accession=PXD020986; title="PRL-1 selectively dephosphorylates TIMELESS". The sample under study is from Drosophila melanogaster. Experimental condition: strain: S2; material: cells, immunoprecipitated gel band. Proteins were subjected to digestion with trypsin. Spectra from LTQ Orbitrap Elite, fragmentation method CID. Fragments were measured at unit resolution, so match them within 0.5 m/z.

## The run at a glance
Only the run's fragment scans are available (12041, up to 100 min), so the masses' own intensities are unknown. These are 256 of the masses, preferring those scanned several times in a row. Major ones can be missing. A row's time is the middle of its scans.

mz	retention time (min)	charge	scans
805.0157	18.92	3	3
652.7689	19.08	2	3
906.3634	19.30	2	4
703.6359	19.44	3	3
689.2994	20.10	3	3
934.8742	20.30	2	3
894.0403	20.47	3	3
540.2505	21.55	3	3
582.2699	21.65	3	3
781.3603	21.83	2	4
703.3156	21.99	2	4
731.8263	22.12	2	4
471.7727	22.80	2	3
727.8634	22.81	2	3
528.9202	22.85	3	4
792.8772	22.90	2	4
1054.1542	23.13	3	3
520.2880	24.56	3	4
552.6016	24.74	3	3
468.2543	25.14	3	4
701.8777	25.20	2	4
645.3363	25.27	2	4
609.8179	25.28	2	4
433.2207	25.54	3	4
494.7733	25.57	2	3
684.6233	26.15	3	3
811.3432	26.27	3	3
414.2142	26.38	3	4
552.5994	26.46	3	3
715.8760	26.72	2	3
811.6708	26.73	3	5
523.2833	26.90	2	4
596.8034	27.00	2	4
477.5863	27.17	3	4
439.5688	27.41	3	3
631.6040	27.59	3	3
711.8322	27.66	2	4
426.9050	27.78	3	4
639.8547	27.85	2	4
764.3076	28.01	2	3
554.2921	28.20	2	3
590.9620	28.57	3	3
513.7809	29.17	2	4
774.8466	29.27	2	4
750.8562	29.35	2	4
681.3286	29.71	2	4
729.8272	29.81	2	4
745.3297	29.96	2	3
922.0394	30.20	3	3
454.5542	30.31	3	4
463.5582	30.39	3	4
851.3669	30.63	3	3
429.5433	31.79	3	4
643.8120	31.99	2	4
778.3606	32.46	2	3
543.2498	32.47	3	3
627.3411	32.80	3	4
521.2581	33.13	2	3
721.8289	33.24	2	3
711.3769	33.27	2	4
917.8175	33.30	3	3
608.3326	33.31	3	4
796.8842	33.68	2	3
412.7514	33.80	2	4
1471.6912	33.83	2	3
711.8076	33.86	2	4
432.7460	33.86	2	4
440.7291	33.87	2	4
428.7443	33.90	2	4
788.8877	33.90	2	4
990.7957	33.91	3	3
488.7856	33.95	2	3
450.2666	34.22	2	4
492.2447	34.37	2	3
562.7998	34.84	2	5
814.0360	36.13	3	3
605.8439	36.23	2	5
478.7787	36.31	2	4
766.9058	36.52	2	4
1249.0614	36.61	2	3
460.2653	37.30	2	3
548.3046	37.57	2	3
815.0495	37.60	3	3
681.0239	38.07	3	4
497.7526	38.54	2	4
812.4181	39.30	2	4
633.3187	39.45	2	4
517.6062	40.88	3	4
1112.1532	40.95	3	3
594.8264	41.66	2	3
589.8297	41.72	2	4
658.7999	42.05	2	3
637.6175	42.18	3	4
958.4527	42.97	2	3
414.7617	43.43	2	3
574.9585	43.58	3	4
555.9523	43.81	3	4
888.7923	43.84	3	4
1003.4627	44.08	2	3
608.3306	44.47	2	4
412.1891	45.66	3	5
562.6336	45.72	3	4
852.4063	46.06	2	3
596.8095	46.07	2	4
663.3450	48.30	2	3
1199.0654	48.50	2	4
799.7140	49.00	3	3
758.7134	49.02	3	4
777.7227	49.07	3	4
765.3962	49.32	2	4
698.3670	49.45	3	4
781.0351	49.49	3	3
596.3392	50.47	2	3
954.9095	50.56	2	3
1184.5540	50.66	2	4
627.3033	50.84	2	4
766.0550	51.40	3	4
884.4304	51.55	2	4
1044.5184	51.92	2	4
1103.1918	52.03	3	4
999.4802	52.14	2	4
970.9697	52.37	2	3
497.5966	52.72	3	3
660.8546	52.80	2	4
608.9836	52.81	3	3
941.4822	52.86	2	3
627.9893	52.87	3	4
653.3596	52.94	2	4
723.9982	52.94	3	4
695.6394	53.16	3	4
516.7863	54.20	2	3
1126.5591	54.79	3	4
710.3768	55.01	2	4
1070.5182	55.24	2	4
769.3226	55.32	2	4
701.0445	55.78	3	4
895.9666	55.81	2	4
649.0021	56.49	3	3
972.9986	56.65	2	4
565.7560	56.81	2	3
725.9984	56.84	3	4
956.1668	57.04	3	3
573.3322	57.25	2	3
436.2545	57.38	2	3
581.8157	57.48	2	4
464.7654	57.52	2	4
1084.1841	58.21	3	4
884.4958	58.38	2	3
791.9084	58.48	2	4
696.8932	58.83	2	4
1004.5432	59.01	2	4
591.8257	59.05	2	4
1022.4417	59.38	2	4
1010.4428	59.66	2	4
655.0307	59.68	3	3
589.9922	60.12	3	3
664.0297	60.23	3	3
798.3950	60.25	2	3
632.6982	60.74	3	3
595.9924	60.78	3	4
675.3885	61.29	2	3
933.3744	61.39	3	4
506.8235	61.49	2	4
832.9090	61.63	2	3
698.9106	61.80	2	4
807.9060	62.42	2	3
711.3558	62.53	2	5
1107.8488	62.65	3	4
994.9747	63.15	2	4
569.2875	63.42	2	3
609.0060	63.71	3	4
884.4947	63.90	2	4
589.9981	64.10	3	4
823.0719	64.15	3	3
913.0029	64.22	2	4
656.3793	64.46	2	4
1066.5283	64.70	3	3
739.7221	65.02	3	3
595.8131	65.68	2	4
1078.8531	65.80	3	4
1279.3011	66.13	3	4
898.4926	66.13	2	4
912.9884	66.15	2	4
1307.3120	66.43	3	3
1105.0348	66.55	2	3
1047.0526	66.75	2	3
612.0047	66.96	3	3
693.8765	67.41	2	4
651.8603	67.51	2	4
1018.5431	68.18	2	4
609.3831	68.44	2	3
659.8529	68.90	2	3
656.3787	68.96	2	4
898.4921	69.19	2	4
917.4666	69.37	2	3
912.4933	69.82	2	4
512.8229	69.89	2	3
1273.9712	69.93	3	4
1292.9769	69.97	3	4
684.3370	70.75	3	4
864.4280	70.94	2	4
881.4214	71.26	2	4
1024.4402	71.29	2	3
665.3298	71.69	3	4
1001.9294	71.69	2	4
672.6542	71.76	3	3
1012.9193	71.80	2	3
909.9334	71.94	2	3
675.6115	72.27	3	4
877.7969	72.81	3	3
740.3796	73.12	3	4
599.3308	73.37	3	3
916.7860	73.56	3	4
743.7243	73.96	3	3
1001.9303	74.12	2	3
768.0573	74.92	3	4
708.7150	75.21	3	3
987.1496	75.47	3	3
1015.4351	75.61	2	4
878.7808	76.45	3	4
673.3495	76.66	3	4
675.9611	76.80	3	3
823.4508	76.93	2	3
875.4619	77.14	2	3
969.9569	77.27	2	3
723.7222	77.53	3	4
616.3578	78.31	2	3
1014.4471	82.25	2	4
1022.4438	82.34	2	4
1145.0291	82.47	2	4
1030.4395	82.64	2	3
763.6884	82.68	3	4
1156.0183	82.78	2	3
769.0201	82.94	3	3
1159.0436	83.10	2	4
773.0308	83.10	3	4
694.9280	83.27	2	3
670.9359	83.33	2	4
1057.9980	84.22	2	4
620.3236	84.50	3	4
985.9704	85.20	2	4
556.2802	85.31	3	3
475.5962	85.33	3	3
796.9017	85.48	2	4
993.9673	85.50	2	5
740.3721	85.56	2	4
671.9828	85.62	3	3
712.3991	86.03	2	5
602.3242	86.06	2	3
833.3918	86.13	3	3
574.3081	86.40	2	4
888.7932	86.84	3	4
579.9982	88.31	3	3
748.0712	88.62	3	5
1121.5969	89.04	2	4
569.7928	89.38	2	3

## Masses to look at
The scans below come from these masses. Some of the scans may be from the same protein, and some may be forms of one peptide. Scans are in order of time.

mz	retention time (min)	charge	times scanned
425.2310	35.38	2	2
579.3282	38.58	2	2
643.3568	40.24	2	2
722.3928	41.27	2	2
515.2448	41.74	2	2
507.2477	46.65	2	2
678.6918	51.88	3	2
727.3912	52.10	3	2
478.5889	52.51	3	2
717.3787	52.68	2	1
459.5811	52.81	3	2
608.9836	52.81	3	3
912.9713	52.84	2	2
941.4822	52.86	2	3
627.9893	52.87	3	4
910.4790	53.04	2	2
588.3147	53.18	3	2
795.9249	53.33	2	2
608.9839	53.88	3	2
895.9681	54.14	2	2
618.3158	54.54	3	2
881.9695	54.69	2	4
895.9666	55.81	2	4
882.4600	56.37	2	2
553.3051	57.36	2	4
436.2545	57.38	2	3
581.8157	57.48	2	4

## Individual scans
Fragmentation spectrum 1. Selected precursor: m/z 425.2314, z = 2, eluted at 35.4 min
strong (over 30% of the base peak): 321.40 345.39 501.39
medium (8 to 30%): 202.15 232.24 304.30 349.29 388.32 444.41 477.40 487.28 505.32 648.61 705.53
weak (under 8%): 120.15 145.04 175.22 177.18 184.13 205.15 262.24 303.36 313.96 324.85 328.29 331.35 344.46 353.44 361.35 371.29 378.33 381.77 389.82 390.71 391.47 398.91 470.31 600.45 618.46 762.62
Top candidate: SGGFGVIGR
ID confidence: 0.99
Runners-up: -
Labelled peaks:
120.15  imm. F
145.04  b2
175.22  y1
184.13  b3-H2O
202.15  b3
232.24  y2
324.85  y6++
328.29  y3-NH3
345.39  y3
349.29  b4
353.44  y7++
378.33  a5
388.32  b5-H2O
444.41  y4
477.40  a6
487.28  b6-H2O
501.39  y5
505.32  b6
600.45  b7-H2O
618.46  b7
648.61  y6
705.53  y7

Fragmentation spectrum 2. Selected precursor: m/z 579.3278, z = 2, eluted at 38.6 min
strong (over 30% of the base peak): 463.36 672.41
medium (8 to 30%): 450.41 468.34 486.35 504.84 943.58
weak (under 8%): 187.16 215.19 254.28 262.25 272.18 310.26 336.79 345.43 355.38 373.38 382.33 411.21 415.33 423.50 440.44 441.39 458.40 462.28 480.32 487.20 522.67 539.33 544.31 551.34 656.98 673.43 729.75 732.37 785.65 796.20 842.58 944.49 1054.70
Top candidate: ITTGIPIAESR
ID confidence: 0.99
Runners-up: -
Labelled peaks:
187.16  a2
215.19  b2
262.25  y2
336.79  y6++
355.38  b4-H2O
458.40  a5
462.28  y4
463.36  y9-H2O++
468.34  b5-H2O
486.35  b5
487.20  b5 isotope
672.41  y6
673.43  y6 isotope
842.58  y8
943.58  y9
944.49  y9 isotope

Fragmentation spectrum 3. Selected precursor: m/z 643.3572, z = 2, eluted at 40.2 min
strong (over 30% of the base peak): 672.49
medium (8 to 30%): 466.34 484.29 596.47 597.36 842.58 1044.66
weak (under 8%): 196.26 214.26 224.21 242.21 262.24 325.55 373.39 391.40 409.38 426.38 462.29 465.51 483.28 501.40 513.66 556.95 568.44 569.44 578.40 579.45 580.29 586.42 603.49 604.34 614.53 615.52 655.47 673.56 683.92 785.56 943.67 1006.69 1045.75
Compared with scan 2, the neutral mass is about 128.06 Da heavier. Shared peaks include that scan's y2, y4, y6, y8 and y9. Shifted by that mass: scan 2's b5 to 614.53 (b6 here).
Top candidate: QITTGIPIAESR
ID confidence: 0.99
Runners-up: -
Labelled peaks:
214.26  a2
224.21  b2-H2O
242.21  b2
262.24  y2
391.40  y3
426.38  b4-H2O
462.29  y4
483.28  b5-H2O
484.29  b5-NH3
501.40  b5
586.42  a6
596.47  b6-H2O
614.53  b6
655.47  y6-NH3
672.49  y6
673.56  y6 isotope
785.56  y7
842.58  y8
943.67  y9
1006.69  b10-H2O
1044.66  y10
1045.75  y10 isotope

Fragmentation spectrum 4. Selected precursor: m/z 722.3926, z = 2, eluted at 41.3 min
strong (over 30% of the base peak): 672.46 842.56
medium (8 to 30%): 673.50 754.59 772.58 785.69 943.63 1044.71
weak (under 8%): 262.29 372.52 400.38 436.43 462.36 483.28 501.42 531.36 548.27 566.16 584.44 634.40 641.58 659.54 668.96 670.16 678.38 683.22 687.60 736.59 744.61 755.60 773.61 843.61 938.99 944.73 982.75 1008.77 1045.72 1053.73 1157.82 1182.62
Against scan 3, this peptide measures about 158.07 Da heavier. Recurring here: that scan's y2, y4, y6, y7, y8, y9 and y10. Shifted by that mass: scan 3's b2 to 400.38 (b4 here), b5 to 659.54 (b7 here), b6 to 772.58 (b8 here).
Top candidate: ASQITTGIPIAESR
ID confidence: 0.99
Runners-up: -
Labelled peaks:
262.29  y2
400.38  b4
462.36  y4
501.42  b5
584.44  b6-H2O
641.58  b7-H2O
659.54  b7
672.46  y6
673.50  y6 isotope
744.61  a8
754.59  b8-H2O
772.58  b8
773.61  b8 isotope
785.69  y7
842.56  y8
843.61  y8 isotope
943.63  y9
944.73  y9 isotope
982.75  b10
1044.71  y10
1045.72  y10 isotope
1053.73  b11
1157.82  y11
1182.62  b12

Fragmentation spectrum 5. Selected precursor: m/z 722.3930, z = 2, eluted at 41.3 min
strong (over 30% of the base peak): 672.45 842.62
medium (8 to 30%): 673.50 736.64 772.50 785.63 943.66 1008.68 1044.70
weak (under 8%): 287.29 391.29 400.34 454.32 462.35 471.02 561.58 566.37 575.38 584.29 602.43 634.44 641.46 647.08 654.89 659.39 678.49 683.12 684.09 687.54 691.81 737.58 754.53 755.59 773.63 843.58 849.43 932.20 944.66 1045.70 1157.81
Same precursor as scan 4 and at about the same time. Recurring here: scan 4's b8, y4, y6, y7, y8, y9, y10 and y11.
Top candidate: ASQITTGIPIAESR
ID confidence: 0.99
Runners-up: -
Labelled peaks:
287.29  b3
391.29  y3
400.34  b4
462.35  y4
575.38  y5
602.43  b6
641.46  b7-H2O
659.39  b7
672.45  y6
673.50  y6 isotope
754.53  b8-H2O
772.50  b8
773.63  b8 isotope
785.63  y7
842.62  y8
843.58  y8 isotope
943.66  y9
944.66  y9 isotope
1044.70  y10
1045.70  y10 isotope
1157.81  y11

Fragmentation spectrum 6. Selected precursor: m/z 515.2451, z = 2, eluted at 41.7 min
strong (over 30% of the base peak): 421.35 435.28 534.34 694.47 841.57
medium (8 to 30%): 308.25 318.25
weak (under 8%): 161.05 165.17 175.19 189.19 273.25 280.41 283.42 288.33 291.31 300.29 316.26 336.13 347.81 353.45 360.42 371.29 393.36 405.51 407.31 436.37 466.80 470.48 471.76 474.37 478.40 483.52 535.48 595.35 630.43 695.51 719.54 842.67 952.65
Top candidate: STFC(+57.02)VM(+15.99)LR
ID confidence: 0.99
Runners-up: -
Labelled peaks:
175.19  y1
189.19  b2
288.33  y2
308.25  a3
318.25  b3-H2O
336.13  b3
347.81  y5++
421.35  y6++
435.28  y3
436.37  y3 isotope
478.40  b4-H2O
534.34  y4
535.48  y4 isotope
595.35  b5
694.47  y5
695.51  y5 isotope
841.57  y6
842.67  y6 isotope

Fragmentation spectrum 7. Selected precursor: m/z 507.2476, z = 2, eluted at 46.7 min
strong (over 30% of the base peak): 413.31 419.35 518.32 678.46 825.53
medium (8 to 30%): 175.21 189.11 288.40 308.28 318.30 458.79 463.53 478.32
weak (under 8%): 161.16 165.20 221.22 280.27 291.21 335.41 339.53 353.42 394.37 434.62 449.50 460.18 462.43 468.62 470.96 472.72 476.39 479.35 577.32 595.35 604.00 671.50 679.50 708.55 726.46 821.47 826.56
Compared with scan 6, this peptide measures about 16.00 Da lighter. Recurring here: that scan's b2, b5, y1 and y2. Moved by the same mass, divided by the ion's charge: that scan's y3 to 419.35, y4 to 518.32, y5 to 678.46, y6 to 825.53, y6++ to 413.31.
Top candidate: STFC(+57.02)VMLR
ID confidence: 0.99
Runners-up: -
Labelled peaks:
161.16  a2
175.21  y1
189.11  b2
288.40  y2
308.28  a3
318.30  b3-H2O
413.31  y6++
419.35  y3
478.32  b4-H2O
518.32  y4
577.32  b5-H2O
595.35  b5
678.46  y5
679.50  y5 isotope
726.46  b6
821.47  b7-H2O
825.53  y6
826.56  y6 isotope

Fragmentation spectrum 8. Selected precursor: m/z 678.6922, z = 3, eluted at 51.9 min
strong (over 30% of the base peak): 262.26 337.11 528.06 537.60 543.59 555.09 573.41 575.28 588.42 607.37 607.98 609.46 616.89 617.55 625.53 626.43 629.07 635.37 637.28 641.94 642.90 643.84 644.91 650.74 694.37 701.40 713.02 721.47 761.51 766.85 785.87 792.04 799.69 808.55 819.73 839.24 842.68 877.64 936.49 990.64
Compared with scan 5, this peptide measures about 590.28 Da heavier. The peaks in common include scan 5's y5 and y8. Moved by the same mass: scan 5's b3 to 877.64 (b8 here), b4 to 990.64 (b9 here).
Top candidate: DRATFASQITTGIPIAESR
ID confidence: 0.90
Runners-up: -
Labelled peaks:
262.26  y2
575.28  y5
625.53  b12++
842.68  y8
877.64  b8
990.64  b9

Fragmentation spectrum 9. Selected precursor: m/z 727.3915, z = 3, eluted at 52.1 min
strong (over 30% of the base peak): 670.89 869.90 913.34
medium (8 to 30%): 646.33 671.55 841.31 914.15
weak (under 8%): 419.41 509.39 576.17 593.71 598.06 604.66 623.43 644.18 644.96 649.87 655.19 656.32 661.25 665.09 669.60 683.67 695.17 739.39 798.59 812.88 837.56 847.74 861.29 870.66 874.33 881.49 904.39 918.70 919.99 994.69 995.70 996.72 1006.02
Top candidate: GLK(+57.02)SGGFGVIGRPVSYEPFR
ID confidence: 0.50
Runners-up: (+57.02)-GLKSGGFGVIGRPVSYEPFR - 0.35
Labelled peaks for the leading candidate:
419.41  y3
604.66  y10++
661.25  y11++
670.89  y18+++
798.59  y6
841.31  y15++
869.90  y16++
913.34  y17++
994.69  y8
995.70  y8 isotope

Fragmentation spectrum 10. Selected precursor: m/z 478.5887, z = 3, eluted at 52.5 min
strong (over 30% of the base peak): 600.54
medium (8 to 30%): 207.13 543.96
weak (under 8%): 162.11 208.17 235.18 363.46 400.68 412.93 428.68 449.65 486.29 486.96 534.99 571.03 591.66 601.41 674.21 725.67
Top candidate: SFIDFVH(+57.02)LKDR
ID confidence: 0.35
Runners-up: SFIDFVHLKD(+57.02)R - 0.25; SFIDFVHLK(+57.02)DR - 0.15; other - 0.25
Labelled peaks for the leading candidate:
207.13  a2
235.18  b2
486.29  y7++
543.96  y8++
600.54  y9++

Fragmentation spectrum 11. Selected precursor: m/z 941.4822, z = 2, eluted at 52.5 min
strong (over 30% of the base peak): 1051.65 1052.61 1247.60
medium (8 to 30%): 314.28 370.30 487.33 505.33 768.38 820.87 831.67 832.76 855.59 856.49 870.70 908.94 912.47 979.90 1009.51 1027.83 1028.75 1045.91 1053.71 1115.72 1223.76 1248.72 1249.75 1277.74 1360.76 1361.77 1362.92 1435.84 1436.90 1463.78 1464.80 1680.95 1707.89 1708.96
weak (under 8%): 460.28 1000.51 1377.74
Against scan 1, this peptide measures about 1032.50 Da heavier. The peaks in common include that scan's b6. Moved by the same mass: scan 1's y3 to 1377.74 (y11 here), y6 to 1680.95 (y14 here).
Top candidate: SGGFGVIGRPVSYE(+57.02)PFR
ID confidence: 0.90
Runners-up: -
Labelled peaks:
487.33  b6-H2O
505.33  b6
768.38  y5
831.67  b9
832.76  b9 isotope
855.59  y6
1051.65  y8
1052.61  y8 isotope
1247.60  y10-NH3
1248.72  y10-NH3 isotope
1277.74  b13
1360.76  y11-NH3
1361.77  y11-NH3 isotope
1377.74  y11
1435.84  a14
1463.78  b14
1680.95  y14
1707.89  b16
1708.96  b16 isotope

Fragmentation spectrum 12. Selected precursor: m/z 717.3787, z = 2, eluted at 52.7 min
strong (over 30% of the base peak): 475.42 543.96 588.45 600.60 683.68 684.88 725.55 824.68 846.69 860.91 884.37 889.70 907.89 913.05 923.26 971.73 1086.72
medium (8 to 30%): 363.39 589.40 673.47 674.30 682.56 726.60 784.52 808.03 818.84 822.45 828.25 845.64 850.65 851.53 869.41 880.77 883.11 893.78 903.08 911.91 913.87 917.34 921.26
Top candidate: SFIDFVHLKD(+57.02)R
ID confidence: 0.45
Runners-up: SFIDFVHLK(+57.02)DR - 0.25; other - 0.30
Labelled peaks for the leading candidate:
363.39  y5++
475.42  y3
543.96  y8++
588.45  y4
589.40  y4 isotope
600.60  y9++
725.55  y5
726.60  y5 isotope
824.68  y6
846.69  b7
971.73  y7
1086.72  y8

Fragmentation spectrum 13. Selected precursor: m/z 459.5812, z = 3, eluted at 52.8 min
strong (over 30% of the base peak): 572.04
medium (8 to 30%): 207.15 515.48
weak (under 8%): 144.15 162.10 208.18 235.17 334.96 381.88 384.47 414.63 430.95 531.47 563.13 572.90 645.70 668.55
Top candidate: SFIDFVHLKDR
ID confidence: 0.99
Runners-up: -
Labelled peaks:
207.15  a2
235.17  b2
381.88  y9+++
430.95  y10+++
515.48  y8++
572.04  y9++

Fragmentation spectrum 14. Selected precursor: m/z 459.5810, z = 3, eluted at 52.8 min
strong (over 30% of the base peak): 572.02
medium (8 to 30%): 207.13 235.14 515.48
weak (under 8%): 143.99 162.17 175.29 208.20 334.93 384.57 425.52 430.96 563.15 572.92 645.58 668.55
Same precursor as scan 13 and at about the same time. Recurring here: that scan's b2, y8++, y9++ and y10+++.
Top candidate: SFIDFVHLKDR
ID confidence: 0.99
Runners-up: -
Labelled peaks:
207.13  a2
235.14  b2
334.93  y5++
430.96  y10+++
515.48  y8++
563.15  y9-H2O++
572.02  y9++
645.58  y10++
668.55  y5

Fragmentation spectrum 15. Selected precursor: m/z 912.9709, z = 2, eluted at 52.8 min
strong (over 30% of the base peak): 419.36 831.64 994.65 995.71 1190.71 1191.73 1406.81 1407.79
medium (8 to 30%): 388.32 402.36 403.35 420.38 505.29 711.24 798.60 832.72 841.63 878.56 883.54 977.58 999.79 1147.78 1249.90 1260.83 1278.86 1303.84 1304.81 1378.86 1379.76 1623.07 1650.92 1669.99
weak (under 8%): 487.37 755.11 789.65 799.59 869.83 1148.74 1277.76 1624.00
Compared with scan 11, the neutral mass is about 57.02 Da lighter. Recurring here: that scan's b6, b9 and b13. Moved by the same mass: scan 11's b14 to 1406.81, b16 to 1650.92, y6 to 798.60, y8 to 994.65.
Top candidate: SGGFGVIGRPVSYEPFR
ID confidence: 0.99
Runners-up: -
Labelled peaks:
388.32  b5-H2O
402.36  y3-NH3
419.36  y3
420.38  y3 isotope
487.37  b6-H2O
505.29  b6
798.60  y6
799.59  y6 isotope
831.64  b9
832.72  b9 isotope
869.83  y16++
977.58  y8-NH3
994.65  y8
995.71  y8 isotope
1190.71  y10-NH3
1191.73  y10-NH3 isotope
1260.83  b13-NH3
1277.76  b13
1303.84  y11-NH3
1304.81  y11-NH3 isotope
1378.86  a14
1406.81  b14
1407.79  b14 isotope
1650.92  b16

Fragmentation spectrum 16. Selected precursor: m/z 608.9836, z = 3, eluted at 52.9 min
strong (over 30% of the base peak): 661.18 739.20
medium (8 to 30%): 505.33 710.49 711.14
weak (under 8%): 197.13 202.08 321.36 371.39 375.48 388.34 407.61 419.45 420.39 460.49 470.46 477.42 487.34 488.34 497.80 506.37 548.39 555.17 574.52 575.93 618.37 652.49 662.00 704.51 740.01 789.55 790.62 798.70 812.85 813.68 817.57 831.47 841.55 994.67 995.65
The same neutral mass as scan 15, in a different charge state and at about the same time. The peaks in common include scan 15's b6, b9, y3 and y8.
Top candidate: SGGFGVIGRPVSYEPFR
ID confidence: 0.99
Runners-up: -
Labelled peaks:
388.34  b5-H2O
419.45  y3
420.39  y3 isotope
497.80  y8++
505.33  b6
506.37  b6 isotope
548.39  y4
575.93  y9++
618.37  b7
661.18  y11++
710.49  y12++
739.20  y13++
812.85  y14++
831.47  b9
994.67  y8
995.65  y8 isotope

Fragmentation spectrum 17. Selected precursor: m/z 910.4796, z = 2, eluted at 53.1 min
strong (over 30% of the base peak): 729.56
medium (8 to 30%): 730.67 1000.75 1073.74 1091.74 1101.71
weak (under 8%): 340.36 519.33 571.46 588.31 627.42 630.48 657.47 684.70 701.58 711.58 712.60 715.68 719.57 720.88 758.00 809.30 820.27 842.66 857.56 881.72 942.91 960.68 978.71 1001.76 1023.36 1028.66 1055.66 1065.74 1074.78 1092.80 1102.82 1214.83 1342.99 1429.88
Top candidate: ATFASQITTGIPIAE(+57.02)SR
ID confidence: 0.70
Runners-up: other - 0.30
Labelled peaks:
519.33  y4
588.31  b6-H2O
701.58  b7-H2O
711.58  y6-H2O
715.68  y13++
719.57  b7
729.56  y6
730.67  y6 isotope
842.66  y7
881.72  y8-H2O
960.68  b10-H2O
978.71  b10
1000.75  y9
1001.76  y9 isotope
1073.74  b11-H2O
1091.74  b11
1092.80  b11 isotope
1101.71  y10
1102.82  y10 isotope
1214.83  y11
1342.99  y12
1429.88  y13

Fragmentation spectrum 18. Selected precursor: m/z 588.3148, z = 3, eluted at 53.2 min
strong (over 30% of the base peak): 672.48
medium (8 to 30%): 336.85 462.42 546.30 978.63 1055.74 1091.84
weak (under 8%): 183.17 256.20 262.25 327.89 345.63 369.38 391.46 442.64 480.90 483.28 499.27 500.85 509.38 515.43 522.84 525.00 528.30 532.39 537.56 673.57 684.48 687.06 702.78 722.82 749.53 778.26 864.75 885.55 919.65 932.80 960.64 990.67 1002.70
Compared with scan 5, this peptide measures about 319.15 Da heavier. Shared peaks include scan 5's y4 and y6. Shifted by that mass: that scan's b7 to 978.63 (b10 here), b8 to 1091.84 (b11 here).
Top candidate: ATFASQITTGIPIAESR
ID confidence: 0.90
Runners-up: -
Labelled peaks:
262.25  y2
336.85  y6++
462.42  y4
480.90  b10-H2O++
522.84  y10++
537.56  b11-H2O++
546.30  b11++
672.48  y6
673.57  y6 isotope
960.64  b10-H2O
978.63  b10
1091.84  b11

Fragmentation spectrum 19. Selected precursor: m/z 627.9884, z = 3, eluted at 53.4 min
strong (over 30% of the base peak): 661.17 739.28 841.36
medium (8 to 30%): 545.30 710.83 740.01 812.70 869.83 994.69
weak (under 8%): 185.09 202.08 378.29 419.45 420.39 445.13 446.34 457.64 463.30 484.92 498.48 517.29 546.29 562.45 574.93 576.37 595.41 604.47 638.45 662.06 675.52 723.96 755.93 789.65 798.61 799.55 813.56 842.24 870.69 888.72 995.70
Against scan 16, the neutral mass is about 57.01 Da heavier. Shared peaks include scan 16's y3, y8, y11++, y12++, y13++ and y14++. Moved by the same mass, divided by the ion's charge: scan 16's b6 to 562.45, b7 to 675.52, b9 to 888.72, y9++ to 604.47 (y10++ here).
Top candidate: (+57.02)-SGGFGVIGRPVSYEPFR
ID confidence: 0.80
Runners-up: other - 0.20
Labelled peaks:
419.45  y3
445.13  b9++
463.30  b5
562.45  b6
604.47  y10++
661.17  y11++
675.52  b7
710.83  y12++
739.28  y13++
798.61  y6
799.55  y6 isotope
812.70  y14++
841.36  y15++
869.83  y16++
888.72  b9
994.69  y8
995.70  y8 isotope

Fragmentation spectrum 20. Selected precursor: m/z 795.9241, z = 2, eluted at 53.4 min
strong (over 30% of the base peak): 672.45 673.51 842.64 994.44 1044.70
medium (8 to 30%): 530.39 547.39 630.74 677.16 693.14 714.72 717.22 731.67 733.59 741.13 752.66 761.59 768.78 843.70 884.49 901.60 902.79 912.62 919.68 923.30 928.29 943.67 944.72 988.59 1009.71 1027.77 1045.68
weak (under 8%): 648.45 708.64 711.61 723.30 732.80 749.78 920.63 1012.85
Relative to scan 5, this peptide measures about 147.06 Da heavier. Shared peaks include that scan's y6, y8, y9 and y10. Moved by the same mass: that scan's b4 to 547.39 (b5 here), b8 to 919.68 (b9 here).
Top candidate: FASQITTGIPIAESR
ID confidence: 0.70
Runners-up: other - 0.30
Labelled peaks:
530.39  b5-NH3
547.39  b5
648.45  b6
672.45  y6
673.51  y6 isotope
842.64  y8
843.70  y8 isotope
901.60  b9-H2O
902.79  b9-H2O isotope
919.68  b9
920.63  b9 isotope
943.67  y9
944.72  y9 isotope
1044.70  y10
1045.68  y10 isotope

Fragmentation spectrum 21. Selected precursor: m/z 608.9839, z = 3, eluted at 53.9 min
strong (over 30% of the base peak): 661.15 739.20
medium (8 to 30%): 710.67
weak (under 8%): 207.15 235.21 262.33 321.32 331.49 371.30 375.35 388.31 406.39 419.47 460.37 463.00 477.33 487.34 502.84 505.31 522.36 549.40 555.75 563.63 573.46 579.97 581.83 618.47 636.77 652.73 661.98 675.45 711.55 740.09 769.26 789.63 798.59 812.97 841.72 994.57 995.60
Same precursor as scan 16. Shared peaks include scan 16's b6, b7, y3, y8, y11++, y12++ and y13++.
Top candidate: SGGFGVIGRPVSYEPFR
ID confidence: 0.99
Runners-up: -
Labelled peaks:
388.31  b5-H2O
406.39  b5
419.47  y3
505.31  b6
618.47  b7
661.15  y11++
675.45  b8
710.67  y12++
739.20  y13++
798.59  y6
994.57  y8

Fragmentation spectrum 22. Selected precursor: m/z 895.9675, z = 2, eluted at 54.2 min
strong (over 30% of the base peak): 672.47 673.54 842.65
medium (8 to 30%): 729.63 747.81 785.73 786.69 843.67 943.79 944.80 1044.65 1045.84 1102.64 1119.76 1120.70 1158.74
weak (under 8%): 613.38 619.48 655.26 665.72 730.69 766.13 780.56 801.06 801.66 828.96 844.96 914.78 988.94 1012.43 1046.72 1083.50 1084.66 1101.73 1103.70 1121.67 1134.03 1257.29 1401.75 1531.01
Top candidate: ATFAS(+27.99)QITTGIPIAESR
ID confidence: 0.15
Runners-up: (+27.99)-ATFASQITTGIPIAESR - 0.10; AT(+27.99)FASQITTGIPIAESR - 0.10; other - 0.65
Labelled peaks for the leading candidate:
672.47  y6
673.54  y6 isotope
729.63  b7-H2O
747.81  b7
785.73  y7
842.65  y8
943.79  y9
1044.65  y10
1101.73  b11-H2O
1102.64  b11-NH3
1103.70  b11-NH3 isotope
1119.76  b11

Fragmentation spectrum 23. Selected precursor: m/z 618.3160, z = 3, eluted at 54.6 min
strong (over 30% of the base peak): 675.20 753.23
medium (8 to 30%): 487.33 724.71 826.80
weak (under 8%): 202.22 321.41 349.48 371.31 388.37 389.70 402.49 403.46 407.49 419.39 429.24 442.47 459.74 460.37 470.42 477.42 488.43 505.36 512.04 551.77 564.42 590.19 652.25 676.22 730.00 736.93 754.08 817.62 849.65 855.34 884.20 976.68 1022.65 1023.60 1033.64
Relative to scan 21, this peptide measures about 28.00 Da heavier. Recurring here: scan 21's b6 and y3. Moved by the same mass, divided by the ion's charge: scan 21's y8 to 1022.65, y11++ to 675.20, y12++ to 724.71, y13++ to 753.23.
Top candidate: SGGFGVIGRPVS(+27.99)YEPFR
ID confidence: 0.80
Runners-up: other - 0.20
Labelled peaks:
202.22  b3
388.37  b5-H2O
419.39  y3
487.33  b6-H2O
488.43  b6-H2O isotope
505.36  b6
590.19  y9++
675.20  y11++
724.71  y12++
753.23  y13++
817.62  y14-H2O++
826.80  y14++
855.34  y15++
1022.65  y8
1023.60  y8 isotope

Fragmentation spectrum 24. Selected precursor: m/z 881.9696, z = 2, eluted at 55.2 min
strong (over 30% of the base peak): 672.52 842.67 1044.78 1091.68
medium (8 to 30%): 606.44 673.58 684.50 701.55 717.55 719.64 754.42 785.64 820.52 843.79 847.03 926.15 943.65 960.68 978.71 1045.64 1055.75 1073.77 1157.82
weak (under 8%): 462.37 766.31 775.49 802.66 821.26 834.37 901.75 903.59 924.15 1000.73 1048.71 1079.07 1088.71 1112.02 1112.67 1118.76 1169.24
The same neutral mass as scan 18, in a different charge state, but 2 min later. Shared peaks include that scan's b10, b11, y4 and y6.
Top candidate: ATFASQITTGIPIAESR
ID confidence: 0.90
Runners-up: -
Labelled peaks:
462.37  y4
606.44  b6
672.52  y6
673.58  y6 isotope
701.55  b7-H2O
719.64  b7
785.64  y7
802.66  b8-H2O
820.52  b8
842.67  y8
843.79  y8 isotope
903.59  b9-H2O
943.65  y9
960.68  b10-H2O
978.71  b10
1044.78  y10
1045.64  y10 isotope
1073.77  b11-H2O
1091.68  b11
1157.82  y11

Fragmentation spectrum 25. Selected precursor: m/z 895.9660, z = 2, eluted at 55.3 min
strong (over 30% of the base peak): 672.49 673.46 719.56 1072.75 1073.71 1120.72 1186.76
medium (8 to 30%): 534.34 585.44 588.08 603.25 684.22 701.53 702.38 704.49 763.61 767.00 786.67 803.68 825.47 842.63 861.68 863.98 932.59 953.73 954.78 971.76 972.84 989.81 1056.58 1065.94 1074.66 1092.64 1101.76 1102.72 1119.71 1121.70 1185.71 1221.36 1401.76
Top candidate: ATFASQITT(+27.99)GIPIAESR
ID confidence: 0.40
Runners-up: other - 0.60
Labelled peaks:
672.49  y6
701.53  b7-H2O
702.38  b7-NH3
719.56  b7
803.68  b8-NH3
842.63  y8
932.59  b9-NH3
953.73  y9-H2O
971.76  y9
972.84  y9 isotope
1072.75  y10
1101.76  b11-H2O
1119.71  b11
1185.71  y11

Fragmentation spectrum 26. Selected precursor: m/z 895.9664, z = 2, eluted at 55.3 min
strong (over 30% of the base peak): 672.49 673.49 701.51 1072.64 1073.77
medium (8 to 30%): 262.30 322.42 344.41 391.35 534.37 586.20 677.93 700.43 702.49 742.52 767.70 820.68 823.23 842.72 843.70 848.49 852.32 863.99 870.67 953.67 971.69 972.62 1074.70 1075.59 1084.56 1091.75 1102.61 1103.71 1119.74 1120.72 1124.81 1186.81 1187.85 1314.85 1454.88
Top candidate: ATFASQITTGIPIAES(+27.99)R
ID confidence: 0.20
Runners-up: ATFASQITT(+27.99)GIPIAESR - 0.15; other - 0.65
Labelled peaks for the leading candidate:
391.35  b4
700.43  y6
820.68  b8
870.67  y8
953.67  y9-H2O
971.69  y9
1072.64  y10
1073.77  b11-H2O
1091.75  b11
1454.88  y14-NH3

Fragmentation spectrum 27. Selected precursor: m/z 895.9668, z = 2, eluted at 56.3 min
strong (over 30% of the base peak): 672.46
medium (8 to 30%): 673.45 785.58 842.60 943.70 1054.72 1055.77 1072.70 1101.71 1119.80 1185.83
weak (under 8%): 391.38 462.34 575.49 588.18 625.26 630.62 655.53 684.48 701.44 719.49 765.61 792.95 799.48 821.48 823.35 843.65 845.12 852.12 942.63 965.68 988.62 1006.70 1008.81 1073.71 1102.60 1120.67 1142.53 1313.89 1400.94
Against scan 24, this peptide measures about 27.99 Da heavier. The peaks in common include that scan's b7, y4, y6, y7, y8 and y9. Shifted by that mass: that scan's b10 to 1006.70, b11 to 1119.80, y10 to 1072.70, y11 to 1185.83.
Top candidate: ATFASQIT(+27.99)TGIPIAESR
ID confidence: 0.85
Runners-up: ATFASQITT(+27.99)GIPIAESR - 0.05
Labelled peaks for the leading candidate:
462.34  y4
575.49  y5
655.53  y6-NH3
672.46  y6
673.45  y6 isotope
701.44  b7-H2O
719.49  b7
785.58  y7
842.60  y8
843.65  y8 isotope
943.70  y9
988.62  b10-H2O
1006.70  b10
1054.72  y10-H2O
1055.77  y10-H2O isotope
1072.70  y10
1073.71  y10 isotope
1101.71  b11-H2O
1119.80  b11
1120.67  b11 isotope
1185.83  y11
1313.89  y12

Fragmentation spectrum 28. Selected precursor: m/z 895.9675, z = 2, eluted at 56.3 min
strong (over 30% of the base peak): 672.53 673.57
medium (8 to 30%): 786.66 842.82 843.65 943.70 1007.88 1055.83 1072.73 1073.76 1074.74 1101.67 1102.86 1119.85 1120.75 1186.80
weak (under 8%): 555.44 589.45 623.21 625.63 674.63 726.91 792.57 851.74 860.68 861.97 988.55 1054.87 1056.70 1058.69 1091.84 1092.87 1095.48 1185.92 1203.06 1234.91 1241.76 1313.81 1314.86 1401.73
Top candidate: ATFASQIT(+27.99)TGIPIAESR
ID confidence: 0.35
Runners-up: ATFASQITT(+27.99)GIPIAESR - 0.05; other - 0.60
Labelled peaks for the leading candidate:
589.45  b6-NH3
672.53  y6
860.68  y16++
943.70  y9
988.55  b10-H2O
1072.73  y10
1073.76  y10 isotope
1101.67  b11-H2O
1119.85  b11
1120.75  b11 isotope
1185.92  y11
1313.81  y12

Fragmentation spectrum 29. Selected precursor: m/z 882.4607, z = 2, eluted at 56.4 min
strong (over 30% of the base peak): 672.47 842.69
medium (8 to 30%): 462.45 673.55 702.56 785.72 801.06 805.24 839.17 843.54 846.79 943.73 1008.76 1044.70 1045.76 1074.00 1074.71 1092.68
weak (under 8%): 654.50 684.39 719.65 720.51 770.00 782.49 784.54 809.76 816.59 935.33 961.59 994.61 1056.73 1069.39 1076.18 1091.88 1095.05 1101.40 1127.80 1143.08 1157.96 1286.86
Against scan 24, this peptide measures about 0.98 Da heavier. Shared peaks include scan 24's y4, y6, y7, y8, y9, y10 and y11.
Top candidate: ATFASQ(+0.98)ITTGIPIAESR
ID confidence: 0.95
Runners-up: -
Labelled peaks:
462.45  y4
654.50  y6-H2O
672.47  y6
673.55  y6 isotope
702.56  b7-H2O
720.51  b7
785.72  y7
842.69  y8
843.54  y8 isotope
943.73  y9
961.59  b10-H2O
1044.70  y10
1045.76  y10 isotope
1074.71  b11-H2O
1092.68  b11
1157.96  y11
1286.86  y12

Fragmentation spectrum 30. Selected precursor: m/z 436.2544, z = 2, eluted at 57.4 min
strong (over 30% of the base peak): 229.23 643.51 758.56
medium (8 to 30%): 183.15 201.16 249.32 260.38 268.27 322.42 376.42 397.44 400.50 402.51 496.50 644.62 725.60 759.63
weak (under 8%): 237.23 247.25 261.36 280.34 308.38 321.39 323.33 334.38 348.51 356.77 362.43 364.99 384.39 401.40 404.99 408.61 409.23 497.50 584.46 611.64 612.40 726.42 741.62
Top candidate: IDFVHLK
ID confidence: 0.99
Runners-up: -
Labelled peaks:
201.16  a2
229.23  b2
260.38  y2
322.42  y5++
376.42  b3
397.44  y3
496.50  y4
497.50  y4 isotope
584.46  a5
612.40  b5
643.51  y5
644.62  y5 isotope
725.60  b6
726.42  b6 isotope
741.62  y6-NH3
758.56  y6
759.63  y6 isotope

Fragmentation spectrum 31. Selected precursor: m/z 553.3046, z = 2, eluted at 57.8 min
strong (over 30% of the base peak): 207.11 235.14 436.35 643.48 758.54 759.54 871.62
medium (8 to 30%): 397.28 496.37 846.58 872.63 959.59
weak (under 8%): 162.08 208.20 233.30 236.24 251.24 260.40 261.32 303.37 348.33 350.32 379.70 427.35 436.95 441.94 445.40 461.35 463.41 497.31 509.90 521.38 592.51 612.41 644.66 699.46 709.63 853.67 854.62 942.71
Compared with scan 30, the neutral mass is about 234.10 Da heavier. The peaks in common include that scan's y2, y3, y4, y5 and y6. Moved by the same mass: scan 30's b2 to 463.41 (b4 here), b5 to 846.58 (b7 here), b6 to 959.59 (b8 here).
Top candidate: SFIDFVHLK
ID confidence: 0.99
Runners-up: -
Labelled peaks:
207.11  a2
235.14  b2
260.40  y2
348.33  b3
397.28  y3
436.35  y7++
445.40  b4-H2O
463.41  b4
496.37  y4
497.31  y4 isotope
509.90  y8++
592.51  b5-H2O
643.48  y5
644.66  y5 isotope
709.63  b6
758.54  y6
759.54  y6 isotope
846.58  b7
853.67  y7-H2O
871.62  y7
872.63  y7 isotope
959.59  b8

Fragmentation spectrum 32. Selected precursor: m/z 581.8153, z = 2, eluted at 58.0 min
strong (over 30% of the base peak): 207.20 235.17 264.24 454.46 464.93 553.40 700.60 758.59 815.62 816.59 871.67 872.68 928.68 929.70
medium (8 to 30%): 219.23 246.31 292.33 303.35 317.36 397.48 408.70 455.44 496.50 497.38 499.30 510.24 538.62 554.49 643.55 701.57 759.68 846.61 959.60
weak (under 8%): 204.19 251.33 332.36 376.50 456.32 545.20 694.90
Top candidate: none found

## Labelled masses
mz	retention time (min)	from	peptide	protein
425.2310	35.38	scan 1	SGGFGVIGR	per
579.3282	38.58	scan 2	ITTGIPIAESR	per
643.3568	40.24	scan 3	QITTGIPIAESR	per
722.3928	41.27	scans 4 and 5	ASQITTGIPIAESR	per
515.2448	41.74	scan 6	STFC(+57.02)VM(+15.99)LR	per
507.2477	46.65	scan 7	STFC(+57.02)VMLR	per
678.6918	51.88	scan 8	DRATFASQITTGIPIAESR	per
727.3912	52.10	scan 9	GLK(+57.02)SGGFGVIGRPVSYEPFR (site uncertain)	per
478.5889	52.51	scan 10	SFIDFVH(+57.02)LKDR (only a guess)	per, if the peptide is right
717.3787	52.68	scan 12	SFIDFVHLKD(+57.02)R (only a guess)	per, if the peptide is right
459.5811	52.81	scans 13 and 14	SFIDFVHLKDR	per
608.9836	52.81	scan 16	SGGFGVIGRPVSYEPFR	per
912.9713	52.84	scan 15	SGGFGVIGRPVSYEPFR	per
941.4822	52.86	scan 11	SGGFGVIGRPVSYE(+57.02)PFR	per
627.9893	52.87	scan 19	(+57.02)-SGGFGVIGRPVSYEPFR (uncertain)	per, if the peptide is right
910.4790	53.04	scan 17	ATFASQITTGIPIAE(+57.02)SR (uncertain)	per, if the peptide is right
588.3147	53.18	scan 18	ATFASQITTGIPIAESR	per
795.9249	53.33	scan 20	FASQITTGIPIAESR (uncertain)	per, if the peptide is right
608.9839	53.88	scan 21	SGGFGVIGRPVSYEPFR	per
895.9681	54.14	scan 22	ATFAS(+27.99)QITTGIPIAESR (only a guess)	per, if the peptide is right
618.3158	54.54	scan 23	SGGFGVIGRPVS(+27.99)YEPFR (uncertain)	per, if the peptide is right
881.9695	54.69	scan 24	ATFASQITTGIPIAESR	per
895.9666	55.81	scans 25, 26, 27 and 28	ATFASQIT(+27.99)TGIPIAESR (site uncertain)	per
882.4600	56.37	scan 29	ATFASQ(+0.98)ITTGIPIAESR	per
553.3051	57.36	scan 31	SFIDFVHLK	per
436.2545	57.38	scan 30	IDFVHLK	per
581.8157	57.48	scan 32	unlabelled	-

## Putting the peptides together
- Scans 1, 2, 3, 4, 5, 6, 7, 8, 9, 11, 13, 14, 15, 16, 18, 21, 24, 27, 29, 30 and 31: 12 peptides of Period circadian protein (per, P07663). These scans cover residues 273-300, 309-316 and 320-339 of its 1224 residues. Scans 10, 12, 17, 19, 20, 22, 23, 25, 26 and 28 may belong here too.